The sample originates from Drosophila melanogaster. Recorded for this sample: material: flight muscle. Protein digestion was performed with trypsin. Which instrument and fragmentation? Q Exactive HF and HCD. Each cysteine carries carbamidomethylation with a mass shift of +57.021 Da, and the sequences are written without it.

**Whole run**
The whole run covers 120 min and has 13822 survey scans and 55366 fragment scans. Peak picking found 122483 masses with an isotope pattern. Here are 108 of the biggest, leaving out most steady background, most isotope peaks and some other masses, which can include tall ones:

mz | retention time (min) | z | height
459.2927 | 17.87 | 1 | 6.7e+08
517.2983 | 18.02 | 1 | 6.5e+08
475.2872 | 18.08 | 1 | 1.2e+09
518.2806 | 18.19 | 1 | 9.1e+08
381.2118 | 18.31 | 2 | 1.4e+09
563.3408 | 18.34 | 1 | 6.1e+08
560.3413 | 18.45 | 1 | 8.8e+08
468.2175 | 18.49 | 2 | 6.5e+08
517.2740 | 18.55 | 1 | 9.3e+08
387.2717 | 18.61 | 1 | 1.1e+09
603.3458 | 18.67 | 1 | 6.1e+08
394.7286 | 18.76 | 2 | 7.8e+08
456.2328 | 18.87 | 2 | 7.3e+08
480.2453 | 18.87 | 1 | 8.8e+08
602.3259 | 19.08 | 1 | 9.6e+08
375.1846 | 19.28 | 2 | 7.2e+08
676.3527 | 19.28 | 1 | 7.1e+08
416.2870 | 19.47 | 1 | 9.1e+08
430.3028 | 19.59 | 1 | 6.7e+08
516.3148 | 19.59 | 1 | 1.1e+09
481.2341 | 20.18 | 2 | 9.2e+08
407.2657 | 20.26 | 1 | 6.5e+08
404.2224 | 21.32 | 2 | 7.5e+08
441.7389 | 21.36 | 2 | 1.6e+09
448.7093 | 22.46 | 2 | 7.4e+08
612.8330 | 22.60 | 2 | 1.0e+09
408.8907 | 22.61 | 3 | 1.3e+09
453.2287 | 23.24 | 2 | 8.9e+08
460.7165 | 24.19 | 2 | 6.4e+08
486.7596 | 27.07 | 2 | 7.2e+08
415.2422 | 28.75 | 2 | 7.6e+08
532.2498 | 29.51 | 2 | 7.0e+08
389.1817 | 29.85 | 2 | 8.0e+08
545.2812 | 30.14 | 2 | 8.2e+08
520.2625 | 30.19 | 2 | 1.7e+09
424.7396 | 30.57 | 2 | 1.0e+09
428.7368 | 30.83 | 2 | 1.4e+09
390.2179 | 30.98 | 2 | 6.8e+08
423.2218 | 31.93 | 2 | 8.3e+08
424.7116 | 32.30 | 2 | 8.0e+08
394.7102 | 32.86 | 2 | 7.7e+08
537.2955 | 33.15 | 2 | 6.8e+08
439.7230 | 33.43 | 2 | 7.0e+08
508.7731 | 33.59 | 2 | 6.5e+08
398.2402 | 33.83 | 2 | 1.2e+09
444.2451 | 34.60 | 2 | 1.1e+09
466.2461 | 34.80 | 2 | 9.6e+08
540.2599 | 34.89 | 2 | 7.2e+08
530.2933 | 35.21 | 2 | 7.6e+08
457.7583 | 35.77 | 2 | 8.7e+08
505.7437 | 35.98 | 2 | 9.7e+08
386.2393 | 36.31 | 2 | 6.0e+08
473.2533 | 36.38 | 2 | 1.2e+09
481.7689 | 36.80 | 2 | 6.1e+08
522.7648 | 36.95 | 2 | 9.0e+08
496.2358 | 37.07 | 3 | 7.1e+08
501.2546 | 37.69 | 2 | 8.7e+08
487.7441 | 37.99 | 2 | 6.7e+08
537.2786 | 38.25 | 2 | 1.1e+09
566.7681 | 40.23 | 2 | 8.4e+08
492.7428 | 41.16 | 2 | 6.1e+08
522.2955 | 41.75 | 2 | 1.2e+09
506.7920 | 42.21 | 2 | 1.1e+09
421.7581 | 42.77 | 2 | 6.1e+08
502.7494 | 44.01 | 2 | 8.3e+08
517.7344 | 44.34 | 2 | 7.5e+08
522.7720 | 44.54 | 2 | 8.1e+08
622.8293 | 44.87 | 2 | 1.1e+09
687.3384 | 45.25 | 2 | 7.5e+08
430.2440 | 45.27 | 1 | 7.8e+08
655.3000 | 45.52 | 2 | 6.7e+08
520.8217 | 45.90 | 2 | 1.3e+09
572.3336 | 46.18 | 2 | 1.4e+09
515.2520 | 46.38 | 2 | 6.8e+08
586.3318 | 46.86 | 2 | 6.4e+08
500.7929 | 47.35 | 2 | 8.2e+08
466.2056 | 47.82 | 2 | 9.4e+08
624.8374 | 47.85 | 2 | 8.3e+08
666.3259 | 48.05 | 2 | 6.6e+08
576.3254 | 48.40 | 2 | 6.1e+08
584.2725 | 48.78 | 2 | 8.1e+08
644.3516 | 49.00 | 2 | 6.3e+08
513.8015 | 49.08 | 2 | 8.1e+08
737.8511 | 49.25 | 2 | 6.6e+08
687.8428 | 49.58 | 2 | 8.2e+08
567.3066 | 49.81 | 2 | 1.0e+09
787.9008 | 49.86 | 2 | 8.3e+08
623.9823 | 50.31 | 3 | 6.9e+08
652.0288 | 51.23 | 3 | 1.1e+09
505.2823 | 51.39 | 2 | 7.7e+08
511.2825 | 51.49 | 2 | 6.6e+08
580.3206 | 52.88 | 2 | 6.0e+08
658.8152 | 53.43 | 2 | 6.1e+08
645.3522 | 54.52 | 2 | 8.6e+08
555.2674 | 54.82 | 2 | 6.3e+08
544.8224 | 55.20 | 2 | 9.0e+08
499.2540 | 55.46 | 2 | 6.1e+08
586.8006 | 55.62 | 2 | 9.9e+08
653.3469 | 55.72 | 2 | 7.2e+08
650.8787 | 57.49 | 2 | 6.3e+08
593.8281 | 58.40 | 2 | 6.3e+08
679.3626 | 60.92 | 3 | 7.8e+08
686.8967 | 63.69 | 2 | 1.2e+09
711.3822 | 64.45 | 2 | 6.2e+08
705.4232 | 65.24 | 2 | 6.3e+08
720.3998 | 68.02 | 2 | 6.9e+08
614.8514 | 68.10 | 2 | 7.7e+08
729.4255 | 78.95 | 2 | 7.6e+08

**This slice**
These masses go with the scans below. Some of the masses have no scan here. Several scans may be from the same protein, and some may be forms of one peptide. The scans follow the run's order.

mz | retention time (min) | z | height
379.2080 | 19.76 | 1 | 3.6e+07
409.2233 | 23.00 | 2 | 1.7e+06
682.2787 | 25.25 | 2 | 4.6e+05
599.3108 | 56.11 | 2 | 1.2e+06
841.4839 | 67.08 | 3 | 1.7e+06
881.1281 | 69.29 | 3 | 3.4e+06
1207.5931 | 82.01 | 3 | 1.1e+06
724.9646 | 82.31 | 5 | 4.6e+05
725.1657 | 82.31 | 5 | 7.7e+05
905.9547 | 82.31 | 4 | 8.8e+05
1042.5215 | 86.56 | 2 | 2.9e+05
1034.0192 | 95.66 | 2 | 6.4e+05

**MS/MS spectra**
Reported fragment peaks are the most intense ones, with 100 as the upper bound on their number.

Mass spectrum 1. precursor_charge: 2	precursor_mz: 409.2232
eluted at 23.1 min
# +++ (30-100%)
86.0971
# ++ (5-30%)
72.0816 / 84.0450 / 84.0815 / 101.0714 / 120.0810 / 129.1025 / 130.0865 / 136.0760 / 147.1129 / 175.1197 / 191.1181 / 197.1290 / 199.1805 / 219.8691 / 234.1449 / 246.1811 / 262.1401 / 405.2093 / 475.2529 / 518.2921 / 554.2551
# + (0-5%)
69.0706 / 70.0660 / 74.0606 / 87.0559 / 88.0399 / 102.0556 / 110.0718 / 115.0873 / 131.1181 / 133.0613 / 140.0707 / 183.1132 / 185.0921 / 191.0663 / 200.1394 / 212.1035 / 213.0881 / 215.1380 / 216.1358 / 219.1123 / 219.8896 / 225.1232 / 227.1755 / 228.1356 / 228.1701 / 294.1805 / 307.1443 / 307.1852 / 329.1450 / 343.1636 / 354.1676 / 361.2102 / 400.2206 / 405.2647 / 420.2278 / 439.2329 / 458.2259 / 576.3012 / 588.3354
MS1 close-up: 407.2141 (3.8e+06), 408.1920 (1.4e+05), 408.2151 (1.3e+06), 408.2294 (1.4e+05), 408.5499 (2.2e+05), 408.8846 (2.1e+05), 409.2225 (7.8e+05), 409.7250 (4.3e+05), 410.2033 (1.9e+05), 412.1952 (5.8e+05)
Ions assigned:
mz,ion
147.1129,y1
246.1811,y2
361.2102,y3
475.2529,y4
588.3354,y5
129.1025,y1-H2O
130.0865,y1-NH3
228.1701,y2-H2O
458.2259,y4-NH3
212.1035,b2-H2O
213.0881,b2-NH3
439.2329,b4-H2O
554.2551,b5-H2O
101.0714,a1
400.2206,p-H2O(2+)
197.1290,internal TL-H2O
200.1394,internal LN-CO
215.1380,internal TL
228.1356,internal LN
329.1450,internal NDV
343.1636,internal LND
72.0816,imm V
74.0606,imm T
84.0450,imm Q-NH3
84.0815,imm K-NH3
86.0971,imm L/I
87.0559,imm N
88.0399,imm D
Candidate sequences: {"QTLNDVK": 0.99}
Protein: Tryptophan--tRNA ligase, mitochondrial (TrpRS-m, Q9VVL8)

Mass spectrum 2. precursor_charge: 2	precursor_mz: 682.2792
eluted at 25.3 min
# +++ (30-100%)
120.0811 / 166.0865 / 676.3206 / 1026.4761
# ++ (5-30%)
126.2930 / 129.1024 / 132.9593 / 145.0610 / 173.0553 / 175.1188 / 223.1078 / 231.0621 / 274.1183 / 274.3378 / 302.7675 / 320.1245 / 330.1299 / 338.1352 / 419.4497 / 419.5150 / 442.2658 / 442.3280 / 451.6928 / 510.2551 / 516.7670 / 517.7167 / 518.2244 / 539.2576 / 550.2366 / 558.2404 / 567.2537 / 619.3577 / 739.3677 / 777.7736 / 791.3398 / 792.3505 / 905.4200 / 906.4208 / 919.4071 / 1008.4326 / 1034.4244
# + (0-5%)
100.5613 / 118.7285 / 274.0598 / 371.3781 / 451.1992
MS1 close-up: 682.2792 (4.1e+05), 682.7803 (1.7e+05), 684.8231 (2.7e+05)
Ions assigned:
mz,ion
175.1188,y1
539.2576,y4
676.3206,y5
791.3398,y6
919.4071,y7
1034.4244,y8
517.7167,y8(2+)
567.2537,y9(2+)
231.0621,b2
330.1299,b3
451.1992,y7-H2O(2+)
451.6928,y7-NH3(2+)
558.2404,y9-H2O(2+)
Candidate sequences: {"DDVDQDHSYNR": 0.99}
Protein: LD31235p (TORIP, Q9VW40)

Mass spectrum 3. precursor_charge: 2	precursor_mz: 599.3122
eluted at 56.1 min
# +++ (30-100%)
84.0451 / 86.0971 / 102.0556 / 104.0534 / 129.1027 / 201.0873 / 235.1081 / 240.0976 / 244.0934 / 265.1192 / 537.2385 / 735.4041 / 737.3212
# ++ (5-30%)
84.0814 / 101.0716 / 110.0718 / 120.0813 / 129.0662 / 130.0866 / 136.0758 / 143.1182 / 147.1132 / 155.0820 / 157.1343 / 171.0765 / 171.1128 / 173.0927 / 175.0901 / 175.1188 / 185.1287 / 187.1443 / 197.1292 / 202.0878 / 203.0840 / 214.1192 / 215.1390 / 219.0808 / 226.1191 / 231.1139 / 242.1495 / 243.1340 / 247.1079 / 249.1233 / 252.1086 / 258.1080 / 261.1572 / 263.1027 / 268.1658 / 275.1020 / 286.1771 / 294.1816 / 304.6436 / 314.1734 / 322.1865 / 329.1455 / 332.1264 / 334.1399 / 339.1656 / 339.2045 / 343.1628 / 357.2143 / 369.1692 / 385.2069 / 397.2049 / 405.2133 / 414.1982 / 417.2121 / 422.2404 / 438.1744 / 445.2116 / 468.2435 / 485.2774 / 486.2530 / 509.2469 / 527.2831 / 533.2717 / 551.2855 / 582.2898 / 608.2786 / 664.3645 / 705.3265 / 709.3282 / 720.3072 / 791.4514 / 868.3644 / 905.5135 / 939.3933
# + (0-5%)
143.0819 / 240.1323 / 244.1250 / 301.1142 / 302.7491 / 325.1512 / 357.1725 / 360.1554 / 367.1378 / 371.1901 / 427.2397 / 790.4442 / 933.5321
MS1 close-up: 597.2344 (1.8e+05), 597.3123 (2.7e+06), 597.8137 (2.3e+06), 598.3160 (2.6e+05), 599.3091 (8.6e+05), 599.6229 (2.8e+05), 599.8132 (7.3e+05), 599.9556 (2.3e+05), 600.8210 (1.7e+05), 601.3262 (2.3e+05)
Ions assigned:
mz,ion
147.1132,y1
294.1816,y2
422.2404,y3
551.2855,y4
664.3645,y5
735.4041,y6
905.5135,y8
129.1027,y1-H2O
130.0866,y1-NH3
405.2133,y3-NH3
533.2717,y4-H2O
275.1020,b2-H2O
332.1264,b3-H2O
445.2116,b4-H2O
102.0556,a1
265.1192,a2
242.1495,internal GLA
314.1734,internal AIE
371.1901,internal IEQ
84.0451,imm E-H2O
84.0814,imm K-NH3
86.0971,imm L/I
101.0716,imm Q
120.0813,imm F
136.0758,imm Y
Candidate sequences: {"EYGLAIEQFK": 0.99}
Protein: LD31235p (TORIP, Q9VW40)

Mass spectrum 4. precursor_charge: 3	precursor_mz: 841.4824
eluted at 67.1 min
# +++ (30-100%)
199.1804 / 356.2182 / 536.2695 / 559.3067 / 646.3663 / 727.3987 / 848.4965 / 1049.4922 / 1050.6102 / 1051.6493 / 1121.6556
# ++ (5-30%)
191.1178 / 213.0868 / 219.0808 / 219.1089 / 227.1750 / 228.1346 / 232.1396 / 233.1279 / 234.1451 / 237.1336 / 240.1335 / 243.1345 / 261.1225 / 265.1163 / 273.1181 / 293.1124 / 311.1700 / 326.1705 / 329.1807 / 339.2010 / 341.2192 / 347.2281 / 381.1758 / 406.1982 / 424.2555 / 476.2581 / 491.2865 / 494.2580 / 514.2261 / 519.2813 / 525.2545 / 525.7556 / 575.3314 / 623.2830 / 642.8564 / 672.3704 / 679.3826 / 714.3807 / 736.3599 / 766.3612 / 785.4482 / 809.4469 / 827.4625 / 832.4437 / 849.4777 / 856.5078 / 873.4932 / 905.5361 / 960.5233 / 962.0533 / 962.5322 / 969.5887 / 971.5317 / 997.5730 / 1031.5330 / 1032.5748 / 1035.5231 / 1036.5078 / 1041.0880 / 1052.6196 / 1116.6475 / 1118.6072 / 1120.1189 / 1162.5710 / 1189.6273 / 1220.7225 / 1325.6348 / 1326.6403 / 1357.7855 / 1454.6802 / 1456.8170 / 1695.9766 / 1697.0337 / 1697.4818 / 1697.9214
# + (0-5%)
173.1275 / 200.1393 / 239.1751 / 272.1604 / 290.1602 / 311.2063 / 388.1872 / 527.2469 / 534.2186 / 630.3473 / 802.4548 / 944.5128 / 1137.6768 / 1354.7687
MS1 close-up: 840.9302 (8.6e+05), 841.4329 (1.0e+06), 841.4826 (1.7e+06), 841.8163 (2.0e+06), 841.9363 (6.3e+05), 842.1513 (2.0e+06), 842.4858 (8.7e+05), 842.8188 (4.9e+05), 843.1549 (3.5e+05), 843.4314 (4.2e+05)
Ions assigned:
mz,ion
234.1451,y2
347.2281,y3
559.3067,y5
630.3473,y6
727.3987,y7
1050.6102,y10
1121.6556,y11
1220.7225,y12
1357.7855,y13
1695.9766,y17
848.4965,y17(2+)
962.0533,y19(2+)
997.5730,y20(2+)
1041.0880,y21(2+)
1120.1189,y23(2+)
341.2192,b4
714.3807,b8
827.4625,b9
785.4482,b17(2+)
1032.5748,y21-NH3(2+)
424.2555,b5-H2O
809.4469,b9-H2O
642.8564,b14-H2O(2+)
228.1346,internal GLG
240.1335,internal PAA
272.1604,internal LGT
273.1181,internal SAN
326.1705,internal PDI
329.1807,internal GLGT
339.2010,internal PAAV
381.1758,internal PAPD
476.2581,internal PAAVH
494.2580,internal PAPDI
575.3314,internal PAAVHV
Candidate sequences: {"LGLGTSANIPAAVHVAPLLPAPDISK": 0.98}
Protein: Tryptophan--tRNA ligase, mitochondrial (TrpRS-m, Q9VVL8)

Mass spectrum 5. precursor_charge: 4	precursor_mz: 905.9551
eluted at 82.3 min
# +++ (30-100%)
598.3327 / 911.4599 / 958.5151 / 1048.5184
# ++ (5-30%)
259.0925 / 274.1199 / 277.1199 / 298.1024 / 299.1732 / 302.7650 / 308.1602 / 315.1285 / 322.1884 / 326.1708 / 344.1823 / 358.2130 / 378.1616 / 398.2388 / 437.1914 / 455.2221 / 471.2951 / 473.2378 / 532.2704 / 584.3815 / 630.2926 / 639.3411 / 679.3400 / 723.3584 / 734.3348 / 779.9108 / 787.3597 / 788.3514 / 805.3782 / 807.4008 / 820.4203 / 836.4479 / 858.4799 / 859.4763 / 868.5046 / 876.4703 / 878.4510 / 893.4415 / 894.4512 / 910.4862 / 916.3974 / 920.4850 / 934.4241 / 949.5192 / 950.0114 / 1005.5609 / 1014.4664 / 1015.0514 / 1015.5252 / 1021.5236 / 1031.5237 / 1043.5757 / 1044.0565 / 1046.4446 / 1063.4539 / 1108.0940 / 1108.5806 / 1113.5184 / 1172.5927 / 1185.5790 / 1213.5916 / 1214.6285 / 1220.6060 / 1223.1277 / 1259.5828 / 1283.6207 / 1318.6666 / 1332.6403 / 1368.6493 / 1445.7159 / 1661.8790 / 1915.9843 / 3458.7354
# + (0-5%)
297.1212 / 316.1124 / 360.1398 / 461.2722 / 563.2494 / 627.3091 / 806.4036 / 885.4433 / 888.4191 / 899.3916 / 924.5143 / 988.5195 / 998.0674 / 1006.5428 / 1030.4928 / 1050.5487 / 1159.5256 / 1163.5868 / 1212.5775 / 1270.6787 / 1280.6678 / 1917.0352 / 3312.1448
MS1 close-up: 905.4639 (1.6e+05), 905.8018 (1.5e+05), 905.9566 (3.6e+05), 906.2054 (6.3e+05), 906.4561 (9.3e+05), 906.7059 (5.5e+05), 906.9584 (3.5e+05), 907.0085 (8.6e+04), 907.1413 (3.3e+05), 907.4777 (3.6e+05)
Ions assigned:
mz,ion
461.2722,y4
598.3327,y5
911.4599,y8
1048.5184,y9
1185.5790,y10
1332.6403,y11
1445.7159,y12
723.3584,y12(2+)
779.9108,y13(2+)
836.4479,y14(2+)
1915.9843,y16
958.5151,y16(2+)
639.3411,y16(3+)
1015.0514,y17(2+)
1043.5757,y18(2+)
1108.0940,y19(2+)
1172.5927,y20(2+)
1223.1277,y21(2+)
344.1823,b3
734.3348,b6
805.3782,b7
934.4241,b8
1063.4539,b9
893.4415,y8-H2O
1030.4928,y9-H2O
949.5192,y16-H2O(2+)
950.0114,y16-NH3(2+)
1006.5428,y17-NH3(2+)
1163.5868,y20-H2O(2+)
1214.6285,y21-NH3(2+)
1270.6787,y22-H2O(2+)
326.1708,b3-H2O
473.2378,b4-H2O
787.3597,b7-H2O
788.3514,b7-NH3
916.3974,b8-H2O
1046.4446,b9-NH3
1159.5256,b10-NH3
1259.5828,b11-H2O
259.0925,internal EE
277.1199,internal FE
297.1212,internal ENA-H2O
298.1024,internal EEG-H2O
315.1285,internal ENA
316.1124,internal EEG
358.2130,internal LPF
360.1398,internal TEE
471.2951,internal LPFL
584.3815,internal PFLIL
894.4512,y8-H2O isotope
Candidate sequences: {"EITFENAEELTEEGLPFLILFHHPTDHNSIK": 0.99}
Protein: Endoplasmic reticulum protein 44, isoform A (ERp44, Q95TL8)

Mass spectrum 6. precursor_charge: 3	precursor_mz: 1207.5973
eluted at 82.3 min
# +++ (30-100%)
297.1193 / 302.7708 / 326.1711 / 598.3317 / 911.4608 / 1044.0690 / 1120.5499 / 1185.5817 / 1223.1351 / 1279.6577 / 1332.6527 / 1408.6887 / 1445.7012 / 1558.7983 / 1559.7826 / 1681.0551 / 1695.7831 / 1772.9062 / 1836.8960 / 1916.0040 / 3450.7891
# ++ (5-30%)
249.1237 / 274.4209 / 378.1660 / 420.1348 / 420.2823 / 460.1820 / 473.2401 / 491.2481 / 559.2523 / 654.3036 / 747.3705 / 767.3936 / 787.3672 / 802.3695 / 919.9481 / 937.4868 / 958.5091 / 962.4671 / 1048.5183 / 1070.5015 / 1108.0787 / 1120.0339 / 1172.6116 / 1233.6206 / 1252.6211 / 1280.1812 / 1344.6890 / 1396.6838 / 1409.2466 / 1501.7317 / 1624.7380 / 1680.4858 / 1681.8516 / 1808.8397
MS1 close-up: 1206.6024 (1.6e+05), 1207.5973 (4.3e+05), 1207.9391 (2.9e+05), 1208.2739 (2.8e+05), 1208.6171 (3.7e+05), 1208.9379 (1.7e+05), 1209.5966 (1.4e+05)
The same neutral mass as scan 5, at another charge and at about the same time. The peaks in common include that scan's y10, y11, y12, y16, y16(2+), y19(2+), y20(2+) and y21(2+).
Ions assigned:
mz,ion
598.3317,y5
911.4608,y8
1048.5183,y9
1185.5817,y10
1332.6527,y11
1445.7012,y12
1558.7983,y13
1916.0040,y16
958.5091,y16(2+)
1108.0787,y19(2+)
1172.6116,y20(2+)
1223.1351,y21(2+)
1279.6577,y22(2+)
1408.6887,y24(2+)
491.2481,b4
326.1711,b3-H2O
473.2401,b4-H2O
787.3672,b7-H2O
249.1237,internal TF
378.1660,internal TFE
Candidate sequences: {"EITFENAEELTEEGLPFLILFHHPTDHNSIK": 0.90}
Protein: Endoplasmic reticulum protein 44, isoform A (ERp44, Q95TL8)

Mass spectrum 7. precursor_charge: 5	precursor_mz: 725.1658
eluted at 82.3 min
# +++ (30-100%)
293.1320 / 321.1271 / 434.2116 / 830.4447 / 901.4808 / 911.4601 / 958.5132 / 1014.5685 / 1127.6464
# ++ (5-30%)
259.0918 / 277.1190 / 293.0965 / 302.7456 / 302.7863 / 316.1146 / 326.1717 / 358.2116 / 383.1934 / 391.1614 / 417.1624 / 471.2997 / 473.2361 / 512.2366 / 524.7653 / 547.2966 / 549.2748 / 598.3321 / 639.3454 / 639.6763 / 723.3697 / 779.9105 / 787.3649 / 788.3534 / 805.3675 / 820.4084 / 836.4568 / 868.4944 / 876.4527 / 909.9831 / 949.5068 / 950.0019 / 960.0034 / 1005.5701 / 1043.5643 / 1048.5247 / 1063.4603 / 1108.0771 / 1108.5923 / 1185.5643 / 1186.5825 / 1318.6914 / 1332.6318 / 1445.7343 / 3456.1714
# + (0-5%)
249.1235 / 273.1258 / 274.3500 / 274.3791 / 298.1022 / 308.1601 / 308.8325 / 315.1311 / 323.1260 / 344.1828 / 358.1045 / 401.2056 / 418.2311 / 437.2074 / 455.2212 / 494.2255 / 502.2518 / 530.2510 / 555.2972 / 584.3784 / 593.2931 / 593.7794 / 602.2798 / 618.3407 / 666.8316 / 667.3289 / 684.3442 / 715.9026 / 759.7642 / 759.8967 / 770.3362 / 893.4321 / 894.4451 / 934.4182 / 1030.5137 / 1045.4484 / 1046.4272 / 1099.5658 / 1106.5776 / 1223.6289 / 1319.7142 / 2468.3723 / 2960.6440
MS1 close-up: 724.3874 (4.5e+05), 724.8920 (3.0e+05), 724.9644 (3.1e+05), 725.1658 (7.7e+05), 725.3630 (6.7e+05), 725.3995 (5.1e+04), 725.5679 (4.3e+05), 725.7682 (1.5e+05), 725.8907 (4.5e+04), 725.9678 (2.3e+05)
Ions assigned:
mz,ion
598.3321,y5
911.4601,y8
1048.5247,y9
524.7653,y9(2+)
593.2931,y10(2+)
1332.6318,y11
666.8316,y11(2+)
1445.7343,y12
723.3697,y12(2+)
779.9105,y13(2+)
836.4568,y14(2+)
909.9831,y15(2+)
958.5132,y16(2+)
639.3454,y16(3+)
1043.5643,y18(2+)
1108.0771,y19(2+)
344.1828,b3
805.3675,b7
934.4182,b8
1063.4603,b9
1030.5137,y9-H2O
901.4808,y15-NH3(2+)
949.5068,y16-H2O(2+)
950.0019,y16-NH3(2+)
1099.5658,y19-NH3(2+)
326.1717,b3-H2O
473.2361,b4-H2O
602.2798,b5-H2O
787.3649,b7-H2O
788.3534,b7-NH3
1045.4484,b9-H2O
1046.4272,b9-NH3
298.1022,internal EEG-H2O
315.1311,internal ENA
316.1146,internal EEG
358.2116,internal LPF
391.1614,internal FEN
417.1624,internal TEEG
471.2997,internal LPFL
584.3784,internal PFLIL
639.6763,y16(3+) isotope
667.3289,y11(2+) isotope
Candidate sequences: {"EITFENAEELTEEGLPFLILFHHPTDHNSIK with an M+1 precursor": 0.99}
Protein: Endoplasmic reticulum protein 44, isoform A (ERp44, Q95TL8)

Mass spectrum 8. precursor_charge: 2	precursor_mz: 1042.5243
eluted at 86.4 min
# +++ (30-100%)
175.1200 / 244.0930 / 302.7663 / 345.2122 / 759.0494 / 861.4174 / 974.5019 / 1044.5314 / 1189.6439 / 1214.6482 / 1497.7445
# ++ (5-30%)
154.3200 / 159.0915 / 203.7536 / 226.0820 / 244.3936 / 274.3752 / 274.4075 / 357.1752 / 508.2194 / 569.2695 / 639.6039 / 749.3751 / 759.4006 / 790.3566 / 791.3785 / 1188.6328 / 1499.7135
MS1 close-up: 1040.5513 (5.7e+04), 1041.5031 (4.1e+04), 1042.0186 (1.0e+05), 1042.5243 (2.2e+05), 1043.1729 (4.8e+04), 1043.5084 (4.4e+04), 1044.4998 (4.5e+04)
Ions assigned:
mz,ion
345.2122,y3
861.4174,y8
974.5019,y9
1188.6328,y11
244.0930,b2
357.1752,b3
226.0820,b2-H2O
1044.5314,b10-CH4SO
1189.6439,y11 isotope
Candidate sequences: {"ENIFTM(ox)AATLLACGIDPTK with an M+2 precursor": 0.90}
Protein: Tryptophan--tRNA ligase, mitochondrial (TrpRS-m, Q9VVL8)

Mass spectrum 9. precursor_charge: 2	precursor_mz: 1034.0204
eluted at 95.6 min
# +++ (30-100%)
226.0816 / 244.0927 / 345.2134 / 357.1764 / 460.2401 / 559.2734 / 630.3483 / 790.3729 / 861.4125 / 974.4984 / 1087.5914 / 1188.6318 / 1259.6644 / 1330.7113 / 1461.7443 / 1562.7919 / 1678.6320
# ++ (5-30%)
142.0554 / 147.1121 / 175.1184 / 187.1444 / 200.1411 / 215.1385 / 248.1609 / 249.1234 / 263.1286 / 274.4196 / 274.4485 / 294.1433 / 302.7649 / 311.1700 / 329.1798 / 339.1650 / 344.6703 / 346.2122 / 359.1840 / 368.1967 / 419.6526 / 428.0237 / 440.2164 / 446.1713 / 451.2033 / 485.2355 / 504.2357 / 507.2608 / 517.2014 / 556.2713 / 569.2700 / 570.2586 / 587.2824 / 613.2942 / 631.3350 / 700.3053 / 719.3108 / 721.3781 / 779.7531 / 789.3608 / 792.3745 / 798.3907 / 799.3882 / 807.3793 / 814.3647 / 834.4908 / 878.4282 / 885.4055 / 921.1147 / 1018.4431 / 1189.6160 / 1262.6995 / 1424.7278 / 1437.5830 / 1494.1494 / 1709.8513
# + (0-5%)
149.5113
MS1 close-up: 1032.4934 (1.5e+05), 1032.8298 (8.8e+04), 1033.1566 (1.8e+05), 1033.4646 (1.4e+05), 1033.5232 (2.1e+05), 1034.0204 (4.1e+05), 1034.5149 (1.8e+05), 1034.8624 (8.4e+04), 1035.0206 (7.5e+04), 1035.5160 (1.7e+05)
Ions assigned:
mz,ion
147.1121,y1
248.1609,y2
345.2134,y3
460.2401,y4
630.3483,y6
790.3729,y7
861.4125,y8
974.4984,y9
1087.5914,y10
1188.6318,y11
1259.6644,y12
1330.7113,y13
1461.7443,y14
1562.7919,y15
1709.8513,y16
244.0927,b2
357.1764,b3
807.3793,b7
226.0816,b2-H2O
339.1650,b3-H2O
587.2824,b5-H2O
719.3108,b6-NH3
789.3608,b7-H2O
329.1798,a3
187.1444,internal TL-CO
215.1385,internal TL
249.1234,internal FT
446.1713,internal CGID
451.2033,internal FTMA
Candidate sequences: {"ENIFTMAATLLACGIDPTK with an M+1 precursor": 0.99}
Protein: Tryptophan--tRNA ligase, mitochondrial (TrpRS-m, Q9VVL8)

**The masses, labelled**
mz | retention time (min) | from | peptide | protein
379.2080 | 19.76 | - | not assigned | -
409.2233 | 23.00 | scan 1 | QTLNDVK | TrpRS-m
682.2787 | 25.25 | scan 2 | DDVDQDHSYNR | TORIP
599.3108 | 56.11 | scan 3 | EYGLAIEQFK | TORIP
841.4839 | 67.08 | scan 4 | LGLGTSANIPAAVHVAPLLPAPDISK | TrpRS-m
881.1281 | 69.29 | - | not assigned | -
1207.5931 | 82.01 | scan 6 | EITFENAEELTEEGLPFLILFHHPTDHNSIK | ERp44
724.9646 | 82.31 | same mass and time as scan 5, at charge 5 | EITFENAEELTEEGLPFLILFHHPTDHNSIK | ERp44
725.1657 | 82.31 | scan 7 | EITFENAEELTEEGLPFLILFHHPTDHNSIK with an M+1 precursor | ERp44
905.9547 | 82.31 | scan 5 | EITFENAEELTEEGLPFLILFHHPTDHNSIK | ERp44
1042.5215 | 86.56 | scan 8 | ENIFTM(ox)AATLLACGIDPTK with an M+2 precursor | TrpRS-m
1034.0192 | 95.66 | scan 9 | ENIFTMAATLLACGIDPTK with an M+1 precursor | TrpRS-m

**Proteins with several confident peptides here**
- Scans 1, 4, 8 and 9: 3 peptides of Tryptophan--tRNA ligase, mitochondrial (TrpRS-m, Q9VVL8). These scans cover residues 135-153, 394-400 and 403-428 of its 665 residues.
- Scans 2 and 3: 2 peptides of LD31235p (TORIP, Q9VW40). These scans cover residues 22-32 and 200-209 of its 301 residues.